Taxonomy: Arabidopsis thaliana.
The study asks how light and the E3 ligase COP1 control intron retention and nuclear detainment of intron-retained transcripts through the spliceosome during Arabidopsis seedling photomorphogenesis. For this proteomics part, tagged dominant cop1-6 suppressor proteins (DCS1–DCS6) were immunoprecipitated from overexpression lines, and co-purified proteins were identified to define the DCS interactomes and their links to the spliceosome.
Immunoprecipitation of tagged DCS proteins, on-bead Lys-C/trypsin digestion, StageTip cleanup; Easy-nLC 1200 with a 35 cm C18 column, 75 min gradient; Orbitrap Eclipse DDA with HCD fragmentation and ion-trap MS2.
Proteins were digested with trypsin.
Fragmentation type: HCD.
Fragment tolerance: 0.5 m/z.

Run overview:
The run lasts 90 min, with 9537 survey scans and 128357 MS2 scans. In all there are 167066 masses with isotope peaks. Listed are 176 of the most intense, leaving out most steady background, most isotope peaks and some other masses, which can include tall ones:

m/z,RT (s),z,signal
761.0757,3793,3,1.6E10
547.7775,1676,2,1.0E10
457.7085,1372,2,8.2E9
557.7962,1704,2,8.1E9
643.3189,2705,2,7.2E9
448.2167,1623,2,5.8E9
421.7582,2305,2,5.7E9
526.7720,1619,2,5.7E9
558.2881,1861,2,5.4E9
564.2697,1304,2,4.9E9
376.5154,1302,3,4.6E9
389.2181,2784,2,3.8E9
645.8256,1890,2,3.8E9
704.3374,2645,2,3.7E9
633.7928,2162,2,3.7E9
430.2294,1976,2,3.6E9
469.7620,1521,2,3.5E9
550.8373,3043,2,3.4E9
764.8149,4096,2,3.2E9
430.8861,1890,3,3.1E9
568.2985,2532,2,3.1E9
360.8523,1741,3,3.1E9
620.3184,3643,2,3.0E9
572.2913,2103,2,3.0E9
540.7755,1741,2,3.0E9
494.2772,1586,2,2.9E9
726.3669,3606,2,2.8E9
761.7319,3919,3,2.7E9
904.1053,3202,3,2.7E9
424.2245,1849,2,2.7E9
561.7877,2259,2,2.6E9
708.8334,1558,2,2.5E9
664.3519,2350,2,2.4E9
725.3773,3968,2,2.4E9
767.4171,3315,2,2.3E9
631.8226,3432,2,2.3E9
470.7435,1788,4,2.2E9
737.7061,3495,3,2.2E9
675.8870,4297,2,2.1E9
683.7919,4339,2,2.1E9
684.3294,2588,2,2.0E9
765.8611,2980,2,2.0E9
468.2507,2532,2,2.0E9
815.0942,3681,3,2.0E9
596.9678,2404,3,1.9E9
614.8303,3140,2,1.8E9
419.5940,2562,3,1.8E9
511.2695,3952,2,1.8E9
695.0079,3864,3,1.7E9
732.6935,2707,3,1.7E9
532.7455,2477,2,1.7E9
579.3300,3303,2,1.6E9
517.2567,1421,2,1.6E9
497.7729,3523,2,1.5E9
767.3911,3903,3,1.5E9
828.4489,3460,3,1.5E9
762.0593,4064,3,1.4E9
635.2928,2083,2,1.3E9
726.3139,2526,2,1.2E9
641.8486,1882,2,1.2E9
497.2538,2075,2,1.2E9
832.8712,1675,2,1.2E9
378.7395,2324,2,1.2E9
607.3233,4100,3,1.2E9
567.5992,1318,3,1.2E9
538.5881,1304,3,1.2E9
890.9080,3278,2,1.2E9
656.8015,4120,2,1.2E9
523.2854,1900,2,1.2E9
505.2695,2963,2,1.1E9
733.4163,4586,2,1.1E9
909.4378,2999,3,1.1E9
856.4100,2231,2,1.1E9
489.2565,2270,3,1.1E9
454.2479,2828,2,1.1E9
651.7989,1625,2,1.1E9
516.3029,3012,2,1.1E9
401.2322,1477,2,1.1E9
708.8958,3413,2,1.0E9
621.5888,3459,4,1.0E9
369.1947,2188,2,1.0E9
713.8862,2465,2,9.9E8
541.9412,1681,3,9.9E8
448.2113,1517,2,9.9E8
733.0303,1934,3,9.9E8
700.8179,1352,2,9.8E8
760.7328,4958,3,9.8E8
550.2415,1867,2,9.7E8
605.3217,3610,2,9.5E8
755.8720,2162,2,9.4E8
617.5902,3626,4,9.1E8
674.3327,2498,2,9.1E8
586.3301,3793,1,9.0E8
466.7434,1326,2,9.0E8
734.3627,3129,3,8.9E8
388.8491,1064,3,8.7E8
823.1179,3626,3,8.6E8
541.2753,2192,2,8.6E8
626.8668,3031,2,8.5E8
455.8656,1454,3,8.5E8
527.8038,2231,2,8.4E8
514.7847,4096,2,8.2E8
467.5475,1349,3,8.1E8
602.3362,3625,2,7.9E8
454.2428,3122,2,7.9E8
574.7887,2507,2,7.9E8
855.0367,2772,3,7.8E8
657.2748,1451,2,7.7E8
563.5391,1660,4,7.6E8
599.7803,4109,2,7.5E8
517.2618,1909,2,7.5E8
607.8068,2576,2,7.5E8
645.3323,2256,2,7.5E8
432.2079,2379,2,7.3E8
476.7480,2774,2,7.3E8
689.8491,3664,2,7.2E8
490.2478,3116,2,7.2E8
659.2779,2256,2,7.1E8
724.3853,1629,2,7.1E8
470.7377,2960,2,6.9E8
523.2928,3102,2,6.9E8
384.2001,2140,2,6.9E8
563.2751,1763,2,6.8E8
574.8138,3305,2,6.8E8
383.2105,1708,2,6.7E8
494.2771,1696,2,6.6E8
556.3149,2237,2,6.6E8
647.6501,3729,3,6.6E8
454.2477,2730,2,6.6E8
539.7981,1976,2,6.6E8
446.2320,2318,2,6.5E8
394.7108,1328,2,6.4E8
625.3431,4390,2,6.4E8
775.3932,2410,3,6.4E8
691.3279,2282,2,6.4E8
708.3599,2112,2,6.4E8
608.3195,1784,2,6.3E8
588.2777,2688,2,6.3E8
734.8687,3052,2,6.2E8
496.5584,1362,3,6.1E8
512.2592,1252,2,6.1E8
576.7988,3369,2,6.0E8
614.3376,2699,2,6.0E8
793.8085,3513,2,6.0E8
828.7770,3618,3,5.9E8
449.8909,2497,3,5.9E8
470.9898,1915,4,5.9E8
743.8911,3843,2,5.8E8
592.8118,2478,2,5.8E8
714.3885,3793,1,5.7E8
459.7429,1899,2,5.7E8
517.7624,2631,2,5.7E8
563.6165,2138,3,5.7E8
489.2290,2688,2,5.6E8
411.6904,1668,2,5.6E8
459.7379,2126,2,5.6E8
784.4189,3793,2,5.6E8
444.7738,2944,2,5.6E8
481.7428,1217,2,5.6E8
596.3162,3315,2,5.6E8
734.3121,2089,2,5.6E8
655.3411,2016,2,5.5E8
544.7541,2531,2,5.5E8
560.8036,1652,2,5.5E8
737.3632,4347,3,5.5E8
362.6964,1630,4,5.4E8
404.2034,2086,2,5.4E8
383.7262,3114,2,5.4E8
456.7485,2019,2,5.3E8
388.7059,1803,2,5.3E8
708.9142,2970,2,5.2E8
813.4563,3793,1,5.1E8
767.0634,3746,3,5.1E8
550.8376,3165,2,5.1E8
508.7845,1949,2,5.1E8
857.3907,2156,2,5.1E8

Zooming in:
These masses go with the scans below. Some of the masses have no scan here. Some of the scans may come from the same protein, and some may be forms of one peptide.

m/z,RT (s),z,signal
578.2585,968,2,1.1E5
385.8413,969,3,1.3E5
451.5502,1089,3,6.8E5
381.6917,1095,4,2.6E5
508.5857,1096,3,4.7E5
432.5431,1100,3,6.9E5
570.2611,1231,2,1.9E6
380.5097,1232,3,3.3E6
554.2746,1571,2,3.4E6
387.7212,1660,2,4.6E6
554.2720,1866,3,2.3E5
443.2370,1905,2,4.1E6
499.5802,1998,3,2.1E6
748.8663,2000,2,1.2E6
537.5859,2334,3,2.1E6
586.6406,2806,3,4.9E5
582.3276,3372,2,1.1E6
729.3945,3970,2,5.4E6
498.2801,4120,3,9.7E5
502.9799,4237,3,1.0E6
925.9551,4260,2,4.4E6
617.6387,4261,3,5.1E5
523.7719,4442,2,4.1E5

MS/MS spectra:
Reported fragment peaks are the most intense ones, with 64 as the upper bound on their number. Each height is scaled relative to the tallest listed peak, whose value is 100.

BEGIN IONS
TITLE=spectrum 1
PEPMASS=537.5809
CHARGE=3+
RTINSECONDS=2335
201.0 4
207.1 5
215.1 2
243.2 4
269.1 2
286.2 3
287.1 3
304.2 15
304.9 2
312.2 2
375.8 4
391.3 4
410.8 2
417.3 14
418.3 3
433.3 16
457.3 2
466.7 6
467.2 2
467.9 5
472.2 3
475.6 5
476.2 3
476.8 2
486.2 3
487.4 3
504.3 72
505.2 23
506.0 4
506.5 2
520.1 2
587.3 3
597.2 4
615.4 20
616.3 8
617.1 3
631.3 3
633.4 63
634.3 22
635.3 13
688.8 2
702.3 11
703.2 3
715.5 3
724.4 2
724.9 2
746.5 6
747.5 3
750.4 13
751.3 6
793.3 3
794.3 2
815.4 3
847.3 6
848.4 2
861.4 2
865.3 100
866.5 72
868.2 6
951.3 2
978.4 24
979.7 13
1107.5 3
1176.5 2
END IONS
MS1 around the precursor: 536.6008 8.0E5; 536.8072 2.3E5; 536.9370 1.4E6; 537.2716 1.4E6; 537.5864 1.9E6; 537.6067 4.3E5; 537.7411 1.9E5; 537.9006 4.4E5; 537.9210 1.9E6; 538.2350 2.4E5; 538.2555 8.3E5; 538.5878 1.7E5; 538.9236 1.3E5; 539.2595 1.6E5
Fragment matches: y2 +ER = 304.2, y3 +L = 417.3, y4 +S = 504.3, y5 +E = 633.4, y6 +L = 746.5, y7 +D = 861.4, y12^2+ = 724.4, b3 +YAR = 391.3, b6 +EDD = 750.4, b6^2+ = 375.8, b7 +D = 865.3, b7^2+ = 433.3, b8 +L = 978.4, b9 +E = 1107.5, y2-H2O = 286.2, y5-H2O = 615.4, b7-H2O = 847.3, b10-H2O = 1176.5, a2 = 207.1, y3 isotope = 418.3, y4 isotope = 505.2, y5 isotope = 634.3, y6 isotope = 747.5, b6 isotope = 751.3, b7-H2O isotope = 848.4
Interpretation: YAREDDDLESLER (confident, 99%)

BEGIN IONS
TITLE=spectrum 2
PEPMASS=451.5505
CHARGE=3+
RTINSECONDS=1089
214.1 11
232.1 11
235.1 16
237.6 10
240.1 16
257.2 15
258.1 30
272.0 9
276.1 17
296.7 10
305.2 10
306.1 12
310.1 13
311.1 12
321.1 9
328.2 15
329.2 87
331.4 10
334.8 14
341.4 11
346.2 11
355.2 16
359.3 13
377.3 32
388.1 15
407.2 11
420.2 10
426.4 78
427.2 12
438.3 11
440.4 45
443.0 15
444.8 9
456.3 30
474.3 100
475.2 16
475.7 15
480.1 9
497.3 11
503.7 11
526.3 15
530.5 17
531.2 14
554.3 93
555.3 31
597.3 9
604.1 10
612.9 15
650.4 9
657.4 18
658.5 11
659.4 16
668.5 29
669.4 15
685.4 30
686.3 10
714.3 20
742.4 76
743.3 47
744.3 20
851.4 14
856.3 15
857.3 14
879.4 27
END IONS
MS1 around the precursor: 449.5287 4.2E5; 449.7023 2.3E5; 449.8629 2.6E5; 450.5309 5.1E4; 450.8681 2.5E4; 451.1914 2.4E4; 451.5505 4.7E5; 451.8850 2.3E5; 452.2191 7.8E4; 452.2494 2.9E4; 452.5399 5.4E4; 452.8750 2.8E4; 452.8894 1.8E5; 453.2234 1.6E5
Fragment matches: y2 +EK = 276.1, y3 +T = 377.3, y4 +P = 474.3, b2 +GR = 214.1, b3 +D = 329.2, b4 +P = 426.4, b5 +A = 497.3, b6 +G = 554.3, b7 +M = 685.4, b8 +G = 742.4, b9 +H = 879.4, b9^2+ = 440.4, b12^2+ +PTE = 604.1, b4 isotope = 427.2, y4 isotope = 475.2, b6 isotope = 555.3, b7 isotope = 686.3, b8 isotope = 743.3
Interpretation: GRDPAGMGHPTEK (confident, 99%)

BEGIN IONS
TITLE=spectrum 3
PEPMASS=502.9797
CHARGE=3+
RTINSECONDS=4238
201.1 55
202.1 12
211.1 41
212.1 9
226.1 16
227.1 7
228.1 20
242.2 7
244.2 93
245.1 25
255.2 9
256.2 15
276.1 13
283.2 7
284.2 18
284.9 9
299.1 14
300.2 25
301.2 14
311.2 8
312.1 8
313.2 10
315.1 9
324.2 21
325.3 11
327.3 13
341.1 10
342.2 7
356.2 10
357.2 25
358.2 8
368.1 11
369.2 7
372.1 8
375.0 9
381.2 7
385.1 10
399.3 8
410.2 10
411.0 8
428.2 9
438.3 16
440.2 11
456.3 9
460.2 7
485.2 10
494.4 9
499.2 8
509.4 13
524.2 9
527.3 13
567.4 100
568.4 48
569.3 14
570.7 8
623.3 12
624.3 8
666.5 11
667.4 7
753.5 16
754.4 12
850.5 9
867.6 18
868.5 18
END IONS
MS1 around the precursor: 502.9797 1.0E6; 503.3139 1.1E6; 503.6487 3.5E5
Fragment matches: y2 +PK = 244.2, y3 +L = 357.2, y5 +PL = 567.4, y6 +V = 666.5, y7 +S = 753.5, y8 +N = 867.6, b2 +SI = 201.1, b3 +V = 300.2, b4 +V = 399.3, b5 +G = 456.3, b6 +A = 527.3, y2-H2O = 226.1, b4-H2O = 381.2, a6 = 499.2, y3 isotope = 358.2, y5 isotope = 568.4
Interpretation: SIVVGAINSVPLLPK (confident, 99%)

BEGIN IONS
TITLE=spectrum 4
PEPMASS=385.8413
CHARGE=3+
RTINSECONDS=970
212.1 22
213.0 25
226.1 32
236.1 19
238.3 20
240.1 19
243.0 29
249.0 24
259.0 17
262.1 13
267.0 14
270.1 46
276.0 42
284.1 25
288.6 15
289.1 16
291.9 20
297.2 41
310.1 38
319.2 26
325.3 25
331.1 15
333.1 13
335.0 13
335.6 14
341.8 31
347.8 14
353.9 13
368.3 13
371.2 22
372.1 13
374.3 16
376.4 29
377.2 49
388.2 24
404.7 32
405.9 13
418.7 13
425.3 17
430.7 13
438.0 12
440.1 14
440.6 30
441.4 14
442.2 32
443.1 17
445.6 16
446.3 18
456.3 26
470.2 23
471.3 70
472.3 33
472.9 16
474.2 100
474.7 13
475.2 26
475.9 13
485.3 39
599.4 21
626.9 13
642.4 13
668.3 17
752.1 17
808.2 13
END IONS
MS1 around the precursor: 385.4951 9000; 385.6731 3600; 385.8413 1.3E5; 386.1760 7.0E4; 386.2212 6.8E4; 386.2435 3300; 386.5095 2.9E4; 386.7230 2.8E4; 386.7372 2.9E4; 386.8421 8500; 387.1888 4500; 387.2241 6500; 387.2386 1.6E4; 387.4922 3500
Relative to scan 2, this peptide measures about 197.13 Da lighter. Recurring here: that scan's y2, y3 and y4. Moved by the same mass, divided by the ion's charge: scan 2's b9^2+ to 341.8 (b7^2+ here).
Fragment matches: y2 +EK = 276.0, y3 +T = 377.2, y4 +P = 474.2, y6 +GH = 668.3, b2 +DP = 213.0, b3 +A = 284.1, b7^2+ = 341.8, b9^2+ +PT = 440.6
Interpretation: DPAGM[Oxidation]GHPTEK (probable, 95%)

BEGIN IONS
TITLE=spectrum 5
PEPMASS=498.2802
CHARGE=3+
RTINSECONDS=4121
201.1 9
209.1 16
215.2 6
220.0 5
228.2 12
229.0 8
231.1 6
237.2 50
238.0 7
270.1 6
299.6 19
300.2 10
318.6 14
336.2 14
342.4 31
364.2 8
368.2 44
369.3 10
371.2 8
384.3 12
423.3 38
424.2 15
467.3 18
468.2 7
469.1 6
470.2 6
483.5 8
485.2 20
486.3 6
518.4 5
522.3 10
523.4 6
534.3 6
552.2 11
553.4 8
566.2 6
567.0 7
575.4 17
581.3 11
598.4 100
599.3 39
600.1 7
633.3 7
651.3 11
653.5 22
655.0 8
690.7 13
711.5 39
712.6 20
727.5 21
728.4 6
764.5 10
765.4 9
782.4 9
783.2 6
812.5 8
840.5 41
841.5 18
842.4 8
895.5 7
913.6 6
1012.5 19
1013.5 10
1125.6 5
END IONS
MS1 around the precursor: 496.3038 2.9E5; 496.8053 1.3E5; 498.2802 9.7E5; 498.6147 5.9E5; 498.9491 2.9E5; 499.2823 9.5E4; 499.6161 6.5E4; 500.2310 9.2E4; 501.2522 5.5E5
Fragment matches: y2 +VL = 231.1, y3 +H = 368.2, y4 +V = 467.3, y5 +W = 653.5, y6 +E = 782.4, y7 +L = 895.5, y10^2+ +RVD = 633.3, y11^2+ +N = 690.7, b2 +LN = 228.2, b3 +R = 384.3, b4 +V = 483.5, b5 +D = 598.4, b6 +L = 711.5, b7 +E = 840.5, b9 +WV = 1125.6, y6-H2O = 764.5, b5-NH3 = 581.3, y3 isotope = 369.3, y4 isotope = 468.2, b5 isotope = 599.3, b6 isotope = 712.6, b7 isotope = 841.5
Interpretation: LNRVDLEWVHVL (confident, 99%)

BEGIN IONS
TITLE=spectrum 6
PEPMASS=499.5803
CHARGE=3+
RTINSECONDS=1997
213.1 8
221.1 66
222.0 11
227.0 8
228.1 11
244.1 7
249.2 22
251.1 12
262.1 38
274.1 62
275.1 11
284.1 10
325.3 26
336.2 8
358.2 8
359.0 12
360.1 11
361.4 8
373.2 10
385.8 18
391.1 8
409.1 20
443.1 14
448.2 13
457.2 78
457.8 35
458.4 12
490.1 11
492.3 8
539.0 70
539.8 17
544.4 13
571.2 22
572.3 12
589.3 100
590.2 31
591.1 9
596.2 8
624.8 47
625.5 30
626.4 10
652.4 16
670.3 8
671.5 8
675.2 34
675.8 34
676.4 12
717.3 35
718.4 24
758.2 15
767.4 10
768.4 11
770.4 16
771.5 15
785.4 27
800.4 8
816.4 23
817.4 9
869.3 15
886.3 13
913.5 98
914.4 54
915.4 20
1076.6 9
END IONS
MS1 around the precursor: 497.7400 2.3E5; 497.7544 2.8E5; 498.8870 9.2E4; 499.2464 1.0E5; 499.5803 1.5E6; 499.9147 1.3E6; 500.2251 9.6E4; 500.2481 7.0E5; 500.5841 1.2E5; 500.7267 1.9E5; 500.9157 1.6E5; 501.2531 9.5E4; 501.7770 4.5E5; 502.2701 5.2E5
Fragment matches: y2 +DK = 262.1, y3 +E = 391.1, y4 +T = 492.3, y5 +P = 589.3, y6 +K = 717.3, y7 +V = 816.4, y8 +P = 913.5, y8^2+ = 457.2, y9 +Y = 1076.6, y9^2+ = 539.0, y10^2+ +D = 596.2, y11^2+ +G = 624.8, y12^2+ +T = 675.2, b2 +FT = 249.2, y2-H2O = 244.1, y3-H2O = 373.2, y5-H2O = 571.2, a2 = 221.1, y5 isotope = 590.2, y7 isotope = 817.4, y8 isotope = 914.4
Interpretation: FTGDYPVKPTEDK (confident, 99%)

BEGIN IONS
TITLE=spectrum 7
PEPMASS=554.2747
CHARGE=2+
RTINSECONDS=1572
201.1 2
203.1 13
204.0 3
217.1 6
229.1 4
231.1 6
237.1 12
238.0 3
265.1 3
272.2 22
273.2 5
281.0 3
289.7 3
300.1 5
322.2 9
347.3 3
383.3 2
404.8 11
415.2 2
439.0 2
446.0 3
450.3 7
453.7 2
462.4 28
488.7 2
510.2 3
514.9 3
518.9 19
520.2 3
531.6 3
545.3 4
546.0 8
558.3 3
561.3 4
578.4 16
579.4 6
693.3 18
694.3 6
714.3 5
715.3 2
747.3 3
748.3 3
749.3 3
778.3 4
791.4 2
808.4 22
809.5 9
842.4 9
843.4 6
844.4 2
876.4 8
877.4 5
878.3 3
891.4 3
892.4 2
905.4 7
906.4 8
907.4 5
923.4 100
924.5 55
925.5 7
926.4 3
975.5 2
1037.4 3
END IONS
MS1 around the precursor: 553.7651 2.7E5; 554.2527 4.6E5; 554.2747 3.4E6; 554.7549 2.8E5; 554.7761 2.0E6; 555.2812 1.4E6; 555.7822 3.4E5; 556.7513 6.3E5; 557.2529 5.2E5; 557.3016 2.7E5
Fragment matches: y2 +FR = 322.2, y3 +K = 450.3, y4 +Q = 578.4, y4^2+ = 289.7, y5 +D = 693.3, y6 +D = 808.4, y6^2+ = 404.8, y7 +D = 923.4, y7^2+ = 462.4, y8^2+ +I = 518.9, b3 +AID = 300.1, b4 +D = 415.2, y4-NH3 = 561.3, y6-NH3 = 791.4, y7-NH3 = 906.4, a3 = 272.2, parent-H2O^2+ = 545.3, y4 isotope = 579.4, y5 isotope = 694.3, y6 isotope = 809.5, y7-NH3 isotope = 907.4, y7 isotope = 924.5
Interpretation: AIDDDQKFR (confident, 99%)

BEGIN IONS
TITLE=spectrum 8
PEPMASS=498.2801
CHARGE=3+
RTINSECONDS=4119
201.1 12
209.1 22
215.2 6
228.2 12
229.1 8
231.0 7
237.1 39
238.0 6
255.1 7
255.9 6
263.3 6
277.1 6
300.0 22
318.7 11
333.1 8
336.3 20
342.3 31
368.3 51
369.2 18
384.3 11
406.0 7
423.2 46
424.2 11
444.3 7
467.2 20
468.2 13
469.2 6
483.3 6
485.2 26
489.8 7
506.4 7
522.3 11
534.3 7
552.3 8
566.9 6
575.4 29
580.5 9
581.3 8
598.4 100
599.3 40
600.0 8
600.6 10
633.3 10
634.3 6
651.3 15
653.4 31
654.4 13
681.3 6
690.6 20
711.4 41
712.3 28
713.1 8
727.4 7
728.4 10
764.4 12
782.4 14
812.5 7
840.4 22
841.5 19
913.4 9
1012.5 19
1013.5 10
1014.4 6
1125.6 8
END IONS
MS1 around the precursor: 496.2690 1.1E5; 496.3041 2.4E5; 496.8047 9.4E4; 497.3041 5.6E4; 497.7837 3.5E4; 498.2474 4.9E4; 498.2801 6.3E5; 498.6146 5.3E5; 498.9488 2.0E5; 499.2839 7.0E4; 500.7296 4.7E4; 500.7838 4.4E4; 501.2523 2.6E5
The same precursor as scan 5 and at about the same time. Recurring here: scan 5's b9, y2, y3, y4, y5, y6, y10^2+ and y11^2+.
Fragment matches: y2 +VL = 231.0, y3 +H = 368.3, y4 +V = 467.2, y5 +W = 653.4, y6 +E = 782.4, y10^2+ = 633.3, y11^2+ +N = 690.6, b2 +LN = 228.2, b3 +R = 384.3, b4 +V = 483.3, b5 +D = 598.4, b6 +L = 711.4, b7 +E = 840.4, b9 +WV = 1125.6, y6-H2O = 764.4, y3 isotope = 369.2, b5 isotope = 599.3, y5 isotope = 654.4
Interpretation: LNRVDLEWVHVL (confident, 99%)

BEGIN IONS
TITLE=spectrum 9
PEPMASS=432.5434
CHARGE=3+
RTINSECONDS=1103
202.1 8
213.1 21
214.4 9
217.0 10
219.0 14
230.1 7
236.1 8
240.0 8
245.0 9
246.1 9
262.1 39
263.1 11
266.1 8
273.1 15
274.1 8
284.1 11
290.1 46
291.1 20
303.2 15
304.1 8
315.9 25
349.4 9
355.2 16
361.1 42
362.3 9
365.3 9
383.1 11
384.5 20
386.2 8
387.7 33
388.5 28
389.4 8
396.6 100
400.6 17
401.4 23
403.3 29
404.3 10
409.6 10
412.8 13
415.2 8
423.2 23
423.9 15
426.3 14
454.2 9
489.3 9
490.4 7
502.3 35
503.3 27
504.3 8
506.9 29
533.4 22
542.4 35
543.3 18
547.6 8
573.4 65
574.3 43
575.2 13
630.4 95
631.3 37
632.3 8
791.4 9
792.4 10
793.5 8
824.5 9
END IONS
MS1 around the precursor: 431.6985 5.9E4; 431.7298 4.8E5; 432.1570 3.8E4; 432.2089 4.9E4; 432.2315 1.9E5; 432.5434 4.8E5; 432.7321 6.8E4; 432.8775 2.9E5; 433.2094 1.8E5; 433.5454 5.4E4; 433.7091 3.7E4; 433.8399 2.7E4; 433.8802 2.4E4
Fragment matches: y2 +KR = 303.2, y4 +TE = 533.4, y5 +P = 630.4, y5^2+ = 315.9, y6^2+ +H = 384.5, y7 +G = 824.5, y7^2+ = 412.8, y9^2+ +GM = 506.9, y10^2+ +A = 542.4, b2 +DP = 213.1, b3 +A = 284.1, b3-H2O = 266.1, b5-H2O = 454.2, y5 isotope = 631.3
Interpretation: DPAGMGHPTEKR (confident, 99%)

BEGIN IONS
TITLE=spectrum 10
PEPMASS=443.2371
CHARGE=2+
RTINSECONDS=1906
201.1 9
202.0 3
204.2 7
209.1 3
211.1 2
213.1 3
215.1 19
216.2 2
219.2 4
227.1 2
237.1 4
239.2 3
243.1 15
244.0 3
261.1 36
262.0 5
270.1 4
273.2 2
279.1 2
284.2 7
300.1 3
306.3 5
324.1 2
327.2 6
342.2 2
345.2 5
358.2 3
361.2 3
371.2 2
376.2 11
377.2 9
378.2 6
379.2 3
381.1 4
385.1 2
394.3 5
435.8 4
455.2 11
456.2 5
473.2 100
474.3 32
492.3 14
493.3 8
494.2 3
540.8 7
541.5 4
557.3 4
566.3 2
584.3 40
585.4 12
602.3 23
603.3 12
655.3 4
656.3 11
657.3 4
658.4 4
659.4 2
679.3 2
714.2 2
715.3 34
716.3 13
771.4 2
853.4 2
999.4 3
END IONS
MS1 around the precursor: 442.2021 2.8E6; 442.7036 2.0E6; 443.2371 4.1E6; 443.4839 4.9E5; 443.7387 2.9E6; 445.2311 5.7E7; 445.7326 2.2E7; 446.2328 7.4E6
Fragment matches: y2 +GK = 204.2, y3 +G = 261.1, y4 +D = 376.2, y5 +P = 473.2, y5^2+ = 237.1, y6 +E = 602.3, y7 +I = 715.3, b3 +GLI = 284.2, y3-H2O = 243.1, y5-H2O = 455.2, b5-H2O = 492.3, y5 isotope = 474.3, y6 isotope = 603.3, y7 isotope = 716.3
Interpretation: GLIEPDGGK (confident, 99%)

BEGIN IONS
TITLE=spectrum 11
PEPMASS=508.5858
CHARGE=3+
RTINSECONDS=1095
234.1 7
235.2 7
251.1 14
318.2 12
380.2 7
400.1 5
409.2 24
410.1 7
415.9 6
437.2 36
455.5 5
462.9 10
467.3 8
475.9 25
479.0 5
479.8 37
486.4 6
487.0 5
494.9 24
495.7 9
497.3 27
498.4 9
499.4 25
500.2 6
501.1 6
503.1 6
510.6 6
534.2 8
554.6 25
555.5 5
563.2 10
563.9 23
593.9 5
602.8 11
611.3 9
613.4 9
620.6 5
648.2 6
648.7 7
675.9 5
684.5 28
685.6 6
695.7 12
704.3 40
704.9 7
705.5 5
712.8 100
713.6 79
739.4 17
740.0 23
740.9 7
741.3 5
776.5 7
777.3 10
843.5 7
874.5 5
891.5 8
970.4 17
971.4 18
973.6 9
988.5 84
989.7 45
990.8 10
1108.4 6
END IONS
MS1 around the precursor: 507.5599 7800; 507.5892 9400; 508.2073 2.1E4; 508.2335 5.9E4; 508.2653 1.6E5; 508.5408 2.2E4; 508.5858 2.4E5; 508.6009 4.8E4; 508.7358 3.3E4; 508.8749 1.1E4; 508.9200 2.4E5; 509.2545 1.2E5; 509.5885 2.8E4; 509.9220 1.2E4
Fragment matches: y3 +NGK = 318.2, y5 +SE = 534.2, y6 +N = 648.2, y7 +K = 776.5, y8 +D = 891.5, y9 +P = 988.5, y9^2+ = 494.9, y10^2+ +H = 563.2, y12^2+ +EL = 684.5, y13^2+ +G = 712.8, y13^3+ = 475.9, b9^2+ = 495.7, y8-H2O^2+ = 437.2, y9-NH3 = 971.4, y9 isotope = 989.7
Interpretation: VGELHPDKNSENGK (confident, 99%)

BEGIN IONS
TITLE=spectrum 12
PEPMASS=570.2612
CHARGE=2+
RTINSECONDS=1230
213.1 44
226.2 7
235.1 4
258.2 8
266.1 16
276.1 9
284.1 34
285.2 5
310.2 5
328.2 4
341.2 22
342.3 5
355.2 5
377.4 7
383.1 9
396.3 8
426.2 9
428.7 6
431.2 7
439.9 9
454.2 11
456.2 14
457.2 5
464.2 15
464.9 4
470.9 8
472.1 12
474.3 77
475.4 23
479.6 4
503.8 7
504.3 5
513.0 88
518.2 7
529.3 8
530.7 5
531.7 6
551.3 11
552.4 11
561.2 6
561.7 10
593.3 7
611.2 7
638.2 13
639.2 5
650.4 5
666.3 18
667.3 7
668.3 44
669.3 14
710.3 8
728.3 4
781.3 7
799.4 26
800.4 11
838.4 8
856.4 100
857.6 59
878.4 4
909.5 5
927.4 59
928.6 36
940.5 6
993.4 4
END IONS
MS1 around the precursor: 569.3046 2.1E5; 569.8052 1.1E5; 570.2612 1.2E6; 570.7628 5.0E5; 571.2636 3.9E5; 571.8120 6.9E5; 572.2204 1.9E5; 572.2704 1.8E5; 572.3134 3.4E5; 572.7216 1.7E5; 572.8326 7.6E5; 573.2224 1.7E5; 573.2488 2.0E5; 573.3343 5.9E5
Against scan 4, this peptide measures about 15.99 Da lighter. Shared peaks include scan 4's b2, b3, y2, y4 and y6.
Fragment matches: y2 +EK = 276.1, y4 +PT = 474.3, y5 +H = 611.2, y6 +G = 668.3, y7 +M = 799.4, y8 +G = 856.4, y9 +A = 927.4, y9^2+ = 464.2, y10^2+ +P = 513.0, b2 +DP = 213.1, b3 +A = 284.1, b4 +G = 341.2, b5 +M = 472.1, b6 +G = 529.3, b7 +H = 666.3, b10 +PTE = 993.4, y2-H2O = 258.2, y4-H2O = 456.2, y5-H2O = 593.3, y6-H2O = 650.4, y8-H2O = 838.4, y9-H2O = 909.5, b3-H2O = 266.1, b5-H2O = 454.2, y4 isotope = 475.4, b7 isotope = 667.3, y6 isotope = 669.3, y7 isotope = 800.4, y8 isotope = 857.6, y9 isotope = 928.6
Interpretation: DPAGMGHPTEK (confident, 99%)

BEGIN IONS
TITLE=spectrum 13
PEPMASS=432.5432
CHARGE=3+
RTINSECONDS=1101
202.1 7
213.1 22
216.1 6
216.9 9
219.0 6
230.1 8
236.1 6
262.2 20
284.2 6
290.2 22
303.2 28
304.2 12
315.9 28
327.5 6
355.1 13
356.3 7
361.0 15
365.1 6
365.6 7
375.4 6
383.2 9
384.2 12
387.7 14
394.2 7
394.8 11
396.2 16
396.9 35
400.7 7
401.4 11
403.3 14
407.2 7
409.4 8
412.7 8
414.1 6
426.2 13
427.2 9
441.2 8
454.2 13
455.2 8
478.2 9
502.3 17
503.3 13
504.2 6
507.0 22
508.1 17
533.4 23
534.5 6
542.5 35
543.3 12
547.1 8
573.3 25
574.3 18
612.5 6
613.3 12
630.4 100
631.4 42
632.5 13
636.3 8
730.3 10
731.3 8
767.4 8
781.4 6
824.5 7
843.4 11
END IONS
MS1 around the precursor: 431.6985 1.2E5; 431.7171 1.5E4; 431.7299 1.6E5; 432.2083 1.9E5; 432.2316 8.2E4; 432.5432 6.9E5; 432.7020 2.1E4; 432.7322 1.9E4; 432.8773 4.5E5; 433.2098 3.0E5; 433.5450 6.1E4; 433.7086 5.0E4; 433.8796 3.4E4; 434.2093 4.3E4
The same precursor as scan 9 and at about the same time. Recurring here: scan 9's y4, y5, y5^2+, y6^2+, y7, y7^2+, y9^2+ and y10^2+.
Fragment matches: y2 +KR = 303.2, y3^2+ +E = 216.9, y4 +T = 533.4, y5 +P = 630.4, y5^2+ = 315.9, y6 +H = 767.4, y6^2+ = 384.2, y7 +G = 824.5, y7^2+ = 412.7, y8^2+ +M = 478.2, y9^2+ +G = 507.0, y10^2+ +A = 542.5, b2 +DP = 213.1, b3 +A = 284.2, y5-NH3 = 613.3, b5-H2O = 454.2, y4 isotope = 534.5, y5 isotope = 631.4
Interpretation: DPAGMGHPTEKR (confident, 99%)

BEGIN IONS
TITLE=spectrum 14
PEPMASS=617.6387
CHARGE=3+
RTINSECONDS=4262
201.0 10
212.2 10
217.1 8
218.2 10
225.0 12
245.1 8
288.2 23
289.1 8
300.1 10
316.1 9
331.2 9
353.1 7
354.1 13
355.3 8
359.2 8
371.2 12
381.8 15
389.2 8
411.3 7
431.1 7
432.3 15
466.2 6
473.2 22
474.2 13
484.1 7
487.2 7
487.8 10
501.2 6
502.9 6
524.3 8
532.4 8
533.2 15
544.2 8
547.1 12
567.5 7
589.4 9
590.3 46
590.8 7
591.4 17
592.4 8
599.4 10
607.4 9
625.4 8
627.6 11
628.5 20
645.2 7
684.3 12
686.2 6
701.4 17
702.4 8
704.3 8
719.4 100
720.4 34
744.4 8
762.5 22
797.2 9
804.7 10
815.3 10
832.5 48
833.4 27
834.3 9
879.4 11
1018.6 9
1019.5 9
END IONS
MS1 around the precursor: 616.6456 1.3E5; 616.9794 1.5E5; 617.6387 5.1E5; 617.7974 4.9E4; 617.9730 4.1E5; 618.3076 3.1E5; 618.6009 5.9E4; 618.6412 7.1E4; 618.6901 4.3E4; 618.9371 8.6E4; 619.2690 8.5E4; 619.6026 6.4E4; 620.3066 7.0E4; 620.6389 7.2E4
Fragment matches: y2 +AK = 218.2, y3 +L = 331.2, y4 +T = 432.3, y6 +GT = 590.3, y7 +E = 719.4, y8 +L = 832.5, y9 +W = 1018.6, b4 = 389.2, b6 +SL = 589.4, b7 +D = 704.3, b9 +EW = 1019.5, b3-H2O = 300.1, b4-H2O = 371.2, b8-H2O = 815.3, y7-H2O or b13-H2O^2+ = 701.4, y7 isotope = 720.4
Interpretation: STEASLDEWLEGTTLAK (confident, 99%)

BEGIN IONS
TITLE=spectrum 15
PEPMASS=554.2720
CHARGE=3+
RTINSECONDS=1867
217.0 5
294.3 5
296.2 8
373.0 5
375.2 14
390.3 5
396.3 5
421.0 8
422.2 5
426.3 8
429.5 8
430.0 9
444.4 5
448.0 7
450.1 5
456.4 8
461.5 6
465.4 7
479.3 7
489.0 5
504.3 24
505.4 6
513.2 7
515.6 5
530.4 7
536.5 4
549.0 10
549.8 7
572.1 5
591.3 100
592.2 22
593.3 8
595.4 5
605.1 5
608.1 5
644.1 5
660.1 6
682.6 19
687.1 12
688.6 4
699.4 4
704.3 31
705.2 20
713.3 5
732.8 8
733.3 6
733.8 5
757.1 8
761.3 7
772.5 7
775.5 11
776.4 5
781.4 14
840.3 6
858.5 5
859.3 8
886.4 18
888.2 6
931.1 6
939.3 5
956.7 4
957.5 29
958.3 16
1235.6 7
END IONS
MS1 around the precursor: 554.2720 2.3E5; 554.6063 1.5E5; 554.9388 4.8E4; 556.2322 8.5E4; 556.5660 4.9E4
Fragment matches: y3 +AER = 375.2, y4 +E = 504.3, y5 +S = 591.3, y6 +L = 704.3, y7 +A = 775.5, y11 = 1235.6, y12^2+ +K = 682.6, y14^2+ +PT = 781.4, b4 = 426.3, b8 = 886.4, b9 +A = 957.5, b9^2+ = 479.3, b12^2+ +LSE = 644.1, y4 isotope = 505.4, y5 isotope = 592.2, y7 isotope = 776.4, b9 isotope = 958.3
Interpretation: VPTKEDSEALSEAER (confident, 99%)

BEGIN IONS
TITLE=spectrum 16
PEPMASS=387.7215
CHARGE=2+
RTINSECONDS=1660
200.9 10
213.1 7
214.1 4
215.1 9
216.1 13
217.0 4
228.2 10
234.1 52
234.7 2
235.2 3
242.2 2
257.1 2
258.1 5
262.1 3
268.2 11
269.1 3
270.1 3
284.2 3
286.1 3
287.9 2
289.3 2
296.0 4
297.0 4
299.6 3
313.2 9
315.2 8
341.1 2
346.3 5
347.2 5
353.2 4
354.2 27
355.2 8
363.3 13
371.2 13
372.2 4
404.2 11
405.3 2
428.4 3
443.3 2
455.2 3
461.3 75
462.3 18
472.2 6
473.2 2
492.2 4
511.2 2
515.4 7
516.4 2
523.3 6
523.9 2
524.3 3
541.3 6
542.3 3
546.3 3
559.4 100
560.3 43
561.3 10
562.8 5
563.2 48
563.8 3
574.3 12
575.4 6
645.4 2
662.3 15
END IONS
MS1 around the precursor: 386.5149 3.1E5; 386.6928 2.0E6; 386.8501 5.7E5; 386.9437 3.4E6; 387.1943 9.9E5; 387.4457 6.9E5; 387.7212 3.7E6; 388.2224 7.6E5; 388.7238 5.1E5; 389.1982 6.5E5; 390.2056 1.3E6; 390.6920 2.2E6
Fragment matches: y2 +SK = 234.1, y3 +I = 347.2, y4 +G = 404.2, y5 +G = 461.3, y6 +I = 574.3, y7 +A = 645.4, b2 +EA = 200.9, b4 +IG = 371.2, b6 +GI = 541.3, y2-H2O = 216.1, y5-H2O = 443.3, b4-H2O = 353.2, b6-H2O = 523.3, a3 = 286.1, b4 isotope = 372.2, y4 isotope = 405.3, y5 isotope = 462.3, y6 isotope = 575.4
Interpretation: EAIGGISK (confident, 99%)

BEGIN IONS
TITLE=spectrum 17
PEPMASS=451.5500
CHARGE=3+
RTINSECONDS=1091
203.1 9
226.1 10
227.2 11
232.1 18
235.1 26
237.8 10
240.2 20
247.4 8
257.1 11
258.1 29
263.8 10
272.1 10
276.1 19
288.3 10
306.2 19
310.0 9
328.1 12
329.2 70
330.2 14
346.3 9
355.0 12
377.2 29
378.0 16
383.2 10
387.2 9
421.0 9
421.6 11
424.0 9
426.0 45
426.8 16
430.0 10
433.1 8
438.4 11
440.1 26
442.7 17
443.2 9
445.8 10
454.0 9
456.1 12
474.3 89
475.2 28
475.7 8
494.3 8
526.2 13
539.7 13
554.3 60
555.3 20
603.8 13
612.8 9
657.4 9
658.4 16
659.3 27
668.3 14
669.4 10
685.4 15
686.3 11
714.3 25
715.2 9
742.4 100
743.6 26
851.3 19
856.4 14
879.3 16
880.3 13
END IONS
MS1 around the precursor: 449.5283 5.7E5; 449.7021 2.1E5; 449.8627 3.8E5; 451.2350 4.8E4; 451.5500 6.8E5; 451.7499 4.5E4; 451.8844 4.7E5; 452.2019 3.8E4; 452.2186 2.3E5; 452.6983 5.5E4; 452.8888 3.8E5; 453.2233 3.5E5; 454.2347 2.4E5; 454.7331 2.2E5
The same precursor as scan 2 and at about the same time. Recurring here: that scan's b6, b7, b8, b9, b12^2+, y2, y3 and y4.
Fragment matches: y2 +EK = 276.1, y3 +T = 377.2, y4 +P = 474.3, y6 +GH = 668.3, y8 +GM = 856.4, b3 +GRD = 329.2, b4 +P = 426.0, b6 +AG = 554.3, b7 +M = 685.4, b8 +G = 742.4, b9 +H = 879.3, b12^2+ +PTE = 603.8, parent-H2O^3+ = 445.8, y4 isotope = 475.2, b6 isotope = 555.3
Interpretation: GRDPAGMGHPTEK (confident, 99%)

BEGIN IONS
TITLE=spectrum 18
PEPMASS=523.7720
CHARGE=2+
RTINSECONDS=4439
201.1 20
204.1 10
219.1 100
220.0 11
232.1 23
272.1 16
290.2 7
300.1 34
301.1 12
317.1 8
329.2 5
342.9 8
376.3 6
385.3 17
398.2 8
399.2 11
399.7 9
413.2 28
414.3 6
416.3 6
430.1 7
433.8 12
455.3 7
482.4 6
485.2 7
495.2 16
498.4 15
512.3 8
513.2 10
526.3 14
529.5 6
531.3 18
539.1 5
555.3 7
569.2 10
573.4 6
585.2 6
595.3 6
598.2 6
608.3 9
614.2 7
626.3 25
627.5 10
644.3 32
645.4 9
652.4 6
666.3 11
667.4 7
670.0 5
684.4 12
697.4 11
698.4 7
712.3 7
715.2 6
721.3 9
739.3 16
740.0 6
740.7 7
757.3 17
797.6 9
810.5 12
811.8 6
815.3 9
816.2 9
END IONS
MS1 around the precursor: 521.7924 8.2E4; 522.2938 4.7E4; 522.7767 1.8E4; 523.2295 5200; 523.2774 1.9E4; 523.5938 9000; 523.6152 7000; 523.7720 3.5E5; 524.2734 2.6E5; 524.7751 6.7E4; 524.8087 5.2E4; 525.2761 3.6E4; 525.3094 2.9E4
Fragment matches: y2 +SL = 219.1, y3 +A = 290.2, y8 = 815.3, b3 +SGS = 232.1, b4 +P = 329.2, b5 +S = 416.3, b7 +DL = 644.3, b8 +L = 757.3, y3-H2O = 272.1, b5-H2O = 398.2, b6-H2O = 513.2, b7-H2O = 626.3, b8-H2O = 739.3, a3 = 204.1, b7-H2O isotope = 627.5, b7 isotope = 645.4
Interpretation: SGSPSDLLASL (confident, 99%)

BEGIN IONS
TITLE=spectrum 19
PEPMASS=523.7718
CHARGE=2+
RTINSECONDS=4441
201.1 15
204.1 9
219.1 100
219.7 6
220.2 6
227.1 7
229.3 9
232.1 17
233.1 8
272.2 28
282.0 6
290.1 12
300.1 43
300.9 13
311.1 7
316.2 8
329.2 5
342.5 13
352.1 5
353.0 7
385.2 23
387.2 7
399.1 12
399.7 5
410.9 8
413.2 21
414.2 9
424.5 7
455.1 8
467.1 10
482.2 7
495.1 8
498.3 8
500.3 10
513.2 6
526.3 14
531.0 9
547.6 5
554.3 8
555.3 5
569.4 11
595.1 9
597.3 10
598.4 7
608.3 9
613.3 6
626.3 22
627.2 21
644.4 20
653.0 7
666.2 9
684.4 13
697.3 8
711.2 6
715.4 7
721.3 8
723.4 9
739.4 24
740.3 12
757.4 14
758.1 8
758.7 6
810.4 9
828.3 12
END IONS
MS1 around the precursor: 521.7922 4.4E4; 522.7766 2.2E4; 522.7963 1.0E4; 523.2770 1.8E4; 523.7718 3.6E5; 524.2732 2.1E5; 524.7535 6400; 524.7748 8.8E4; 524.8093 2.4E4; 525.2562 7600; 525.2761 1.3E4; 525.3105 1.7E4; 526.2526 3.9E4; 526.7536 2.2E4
Same precursor as scan 18 and at about the same time. Recurring here: scan 18's b3, b4, b7, b8, y2 and y3.
Fragment matches: y2 +SL = 219.1, y3 +A = 290.1, b3 +SGS = 232.1, b4 +P = 329.2, b7 +SDL = 644.4, b8 +L = 757.4, b9 +A = 828.3, y3-H2O = 272.2, y4-H2O = 385.2, y5-H2O = 498.3, y6-H2O = 613.3, b4-H2O = 311.1, b6-H2O = 513.2, b7-H2O = 626.3, b8-H2O = 739.4, b9-H2O = 810.4, a3 = 204.1, b8-H2O isotope = 740.3
Interpretation: SGSPSDLLASL (confident, 99%)

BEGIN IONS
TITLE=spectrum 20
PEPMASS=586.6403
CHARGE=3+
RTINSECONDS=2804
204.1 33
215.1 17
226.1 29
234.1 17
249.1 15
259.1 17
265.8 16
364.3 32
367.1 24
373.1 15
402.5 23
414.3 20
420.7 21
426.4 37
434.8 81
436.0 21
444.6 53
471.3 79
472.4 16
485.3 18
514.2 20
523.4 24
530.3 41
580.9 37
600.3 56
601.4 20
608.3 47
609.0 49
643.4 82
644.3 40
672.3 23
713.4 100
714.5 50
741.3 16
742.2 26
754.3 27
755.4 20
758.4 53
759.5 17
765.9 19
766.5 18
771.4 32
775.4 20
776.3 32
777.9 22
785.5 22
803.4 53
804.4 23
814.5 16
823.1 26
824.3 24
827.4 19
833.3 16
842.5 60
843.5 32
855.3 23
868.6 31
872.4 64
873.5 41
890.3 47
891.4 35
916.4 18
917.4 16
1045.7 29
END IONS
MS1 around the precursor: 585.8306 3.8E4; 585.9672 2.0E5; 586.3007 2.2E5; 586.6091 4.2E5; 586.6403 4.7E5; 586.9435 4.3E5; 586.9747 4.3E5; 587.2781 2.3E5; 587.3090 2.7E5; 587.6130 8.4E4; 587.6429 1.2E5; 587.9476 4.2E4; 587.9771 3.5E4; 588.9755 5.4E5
Fragment matches: y2 +GK = 204.1, y4 +PL = 414.3, y5 +G = 471.3, y6 +E = 600.3, y7 +L = 713.4, y8 +E = 842.5, y11^2+ +EMI = 608.3, b5 = 672.3, b6 +M = 803.4, b7 +I = 916.4, b8^2+ +E = 523.4, b13^2+ = 777.9, b8-H2O^2+ = 514.2, a6 = 775.4, parent-H2O^3+ = 580.9, y5 isotope = 472.4, y6 isotope = 601.4, y7 isotope = 714.5, b6 isotope = 804.4, y8 isotope = 843.5
Interpretation: RKEEEMIELEGPLGK (confident, 99%)

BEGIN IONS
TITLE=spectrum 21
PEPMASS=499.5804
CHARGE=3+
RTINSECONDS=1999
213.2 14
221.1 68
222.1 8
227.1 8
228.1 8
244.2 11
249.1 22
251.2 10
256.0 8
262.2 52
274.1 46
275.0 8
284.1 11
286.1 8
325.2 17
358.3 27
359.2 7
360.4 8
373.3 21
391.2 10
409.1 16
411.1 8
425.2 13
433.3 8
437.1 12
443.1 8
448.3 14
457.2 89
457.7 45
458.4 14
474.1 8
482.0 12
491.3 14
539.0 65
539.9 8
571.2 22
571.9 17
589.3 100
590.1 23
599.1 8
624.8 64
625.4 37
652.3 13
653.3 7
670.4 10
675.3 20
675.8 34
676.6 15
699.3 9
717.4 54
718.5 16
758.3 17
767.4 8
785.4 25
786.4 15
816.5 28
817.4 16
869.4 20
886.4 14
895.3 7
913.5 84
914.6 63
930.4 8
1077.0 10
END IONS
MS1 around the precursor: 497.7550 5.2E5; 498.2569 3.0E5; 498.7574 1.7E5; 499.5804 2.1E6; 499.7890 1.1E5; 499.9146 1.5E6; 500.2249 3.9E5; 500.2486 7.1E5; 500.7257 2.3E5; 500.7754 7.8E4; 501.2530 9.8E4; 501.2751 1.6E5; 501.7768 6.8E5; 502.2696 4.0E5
Same precursor as scan 6 and at about the same time. The peaks in common include scan 6's y5, y6, y7, y8, y8^2+, y9^2+, y11^2+ and y12^2+.
Fragment matches: y2 +DK = 262.2, y3 +E = 391.2, y5 +PT = 589.3, y6 +K = 717.4, y7 +V = 816.5, y8 +P = 913.5, y8^2+ = 457.2, y9^2+ +Y = 539.0, y11^2+ +GD = 624.8, y12^2+ +T = 675.3, b2 +FT = 249.1, y2-H2O = 244.2, y4-H2O = 474.1, y5-H2O = 571.2, y6-H2O = 699.3, y8-H2O^2+ = 448.3, a2 = 221.1, y5 isotope = 590.1, y6 isotope = 718.5, y7 isotope = 817.4, y8 isotope = 914.6
Interpretation: FTGDYPVKPTEDK (confident, 99%)

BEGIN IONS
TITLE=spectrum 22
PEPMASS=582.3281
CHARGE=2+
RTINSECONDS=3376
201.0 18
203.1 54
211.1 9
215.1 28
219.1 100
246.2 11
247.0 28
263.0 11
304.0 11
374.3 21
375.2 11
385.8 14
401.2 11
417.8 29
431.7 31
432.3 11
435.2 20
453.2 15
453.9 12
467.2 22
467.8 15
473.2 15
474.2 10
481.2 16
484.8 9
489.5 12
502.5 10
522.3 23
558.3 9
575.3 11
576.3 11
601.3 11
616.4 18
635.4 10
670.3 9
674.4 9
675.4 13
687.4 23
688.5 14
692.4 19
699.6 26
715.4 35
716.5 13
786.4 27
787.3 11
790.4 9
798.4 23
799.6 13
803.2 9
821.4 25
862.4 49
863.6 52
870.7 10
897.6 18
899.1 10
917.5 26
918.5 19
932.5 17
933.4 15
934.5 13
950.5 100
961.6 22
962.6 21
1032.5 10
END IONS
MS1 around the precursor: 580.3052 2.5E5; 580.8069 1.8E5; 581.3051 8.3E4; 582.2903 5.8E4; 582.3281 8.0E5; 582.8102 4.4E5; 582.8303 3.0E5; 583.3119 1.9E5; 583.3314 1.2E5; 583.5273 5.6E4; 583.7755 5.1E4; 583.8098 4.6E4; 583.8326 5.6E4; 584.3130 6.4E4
Fragment matches: y2 +AL = 203.1, y6 = 675.4, y9 +GGK = 917.5, b2 +M[Oxidation]V = 247.0, b3 +G = 304.0, b8 = 862.4, b8^2+ = 431.7, b9 +V = 961.6, b10 +A = 1032.5, y7-NH3 = 786.4, a2 = 219.1, y7-NH3 isotope = 787.3, y9 isotope = 918.5
Interpretation: M[Oxidation]VGGKPLYVAL (confident, 99%)

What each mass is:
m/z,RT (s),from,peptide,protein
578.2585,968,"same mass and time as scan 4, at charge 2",DPAGM[Oxidation]GHPTEK,APS4 (or a close relative)
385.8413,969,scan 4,DPAGM[Oxidation]GHPTEK,APS4 (or a close relative)
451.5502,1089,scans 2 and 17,GRDPAGMGHPTEK,APS4 (or a close relative)
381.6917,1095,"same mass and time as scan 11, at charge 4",VGELHPDKNSENGK,TMN1
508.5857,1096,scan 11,VGELHPDKNSENGK,TMN1
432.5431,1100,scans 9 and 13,DPAGMGHPTEKR,APS4 (or a close relative)
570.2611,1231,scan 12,DPAGMGHPTEK,APS4 (or a close relative)
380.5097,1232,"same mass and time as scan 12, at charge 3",DPAGMGHPTEK,APS4 (or a close relative)
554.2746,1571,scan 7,AIDDDQKFR,APS4
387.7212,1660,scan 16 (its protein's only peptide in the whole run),EAIGGISK,USP (rests on one peptide)
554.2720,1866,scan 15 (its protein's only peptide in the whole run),VPTKEDSEALSEAER,At1g10490 (rests on one peptide)
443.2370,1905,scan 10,GLIEPDGGK,APS4 (or a close relative)
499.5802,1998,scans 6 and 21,FTGDYPVKPTEDK,ASE2
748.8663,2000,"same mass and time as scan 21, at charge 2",FTGDYPVKPTEDK,ASE2
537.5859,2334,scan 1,YAREDDDLESLER,TMN1
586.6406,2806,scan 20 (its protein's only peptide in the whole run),RKEEEMIELEGPLGK,APC8 (rests on one peptide)
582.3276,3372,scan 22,M[Oxidation]VGGKPLYVAL,PAB4
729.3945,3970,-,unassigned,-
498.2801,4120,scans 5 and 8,LNRVDLEWVHVL,APS4
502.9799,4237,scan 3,SIVVGAINSVPLLPK,CURT1A
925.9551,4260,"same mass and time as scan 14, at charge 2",STEASLDEWLEGTTLAK,At2g21160
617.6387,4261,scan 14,STEASLDEWLEGTTLAK,At2g21160
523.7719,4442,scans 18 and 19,SGSPSDLLASL,PAB4

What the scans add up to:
- Scans 1 and 11: 2 peptides of Transmembrane 9 superfamily member 1 (TMN1, Q940G0). These scans cover residues 138-151 and 254-266 of its 589 residues.
- Scans 2, 4, 5, 7, 8, 9, 10, 12, 13 and 17: 6 peptides of ATP sulfurylase 4, chloroplastic (APS4, Q9S7D8). These scans cover residues 52-60, 87-98, 141-149 and 353-366 of its 469 residues. 4 of the peptides could also come from a close relative.
- Scans 18, 19 and 22: 2 peptides of Polyadenylate-binding protein 4 (PAB4, O22173). These scans cover residues 392-402 and 646-656 of its 662 residues.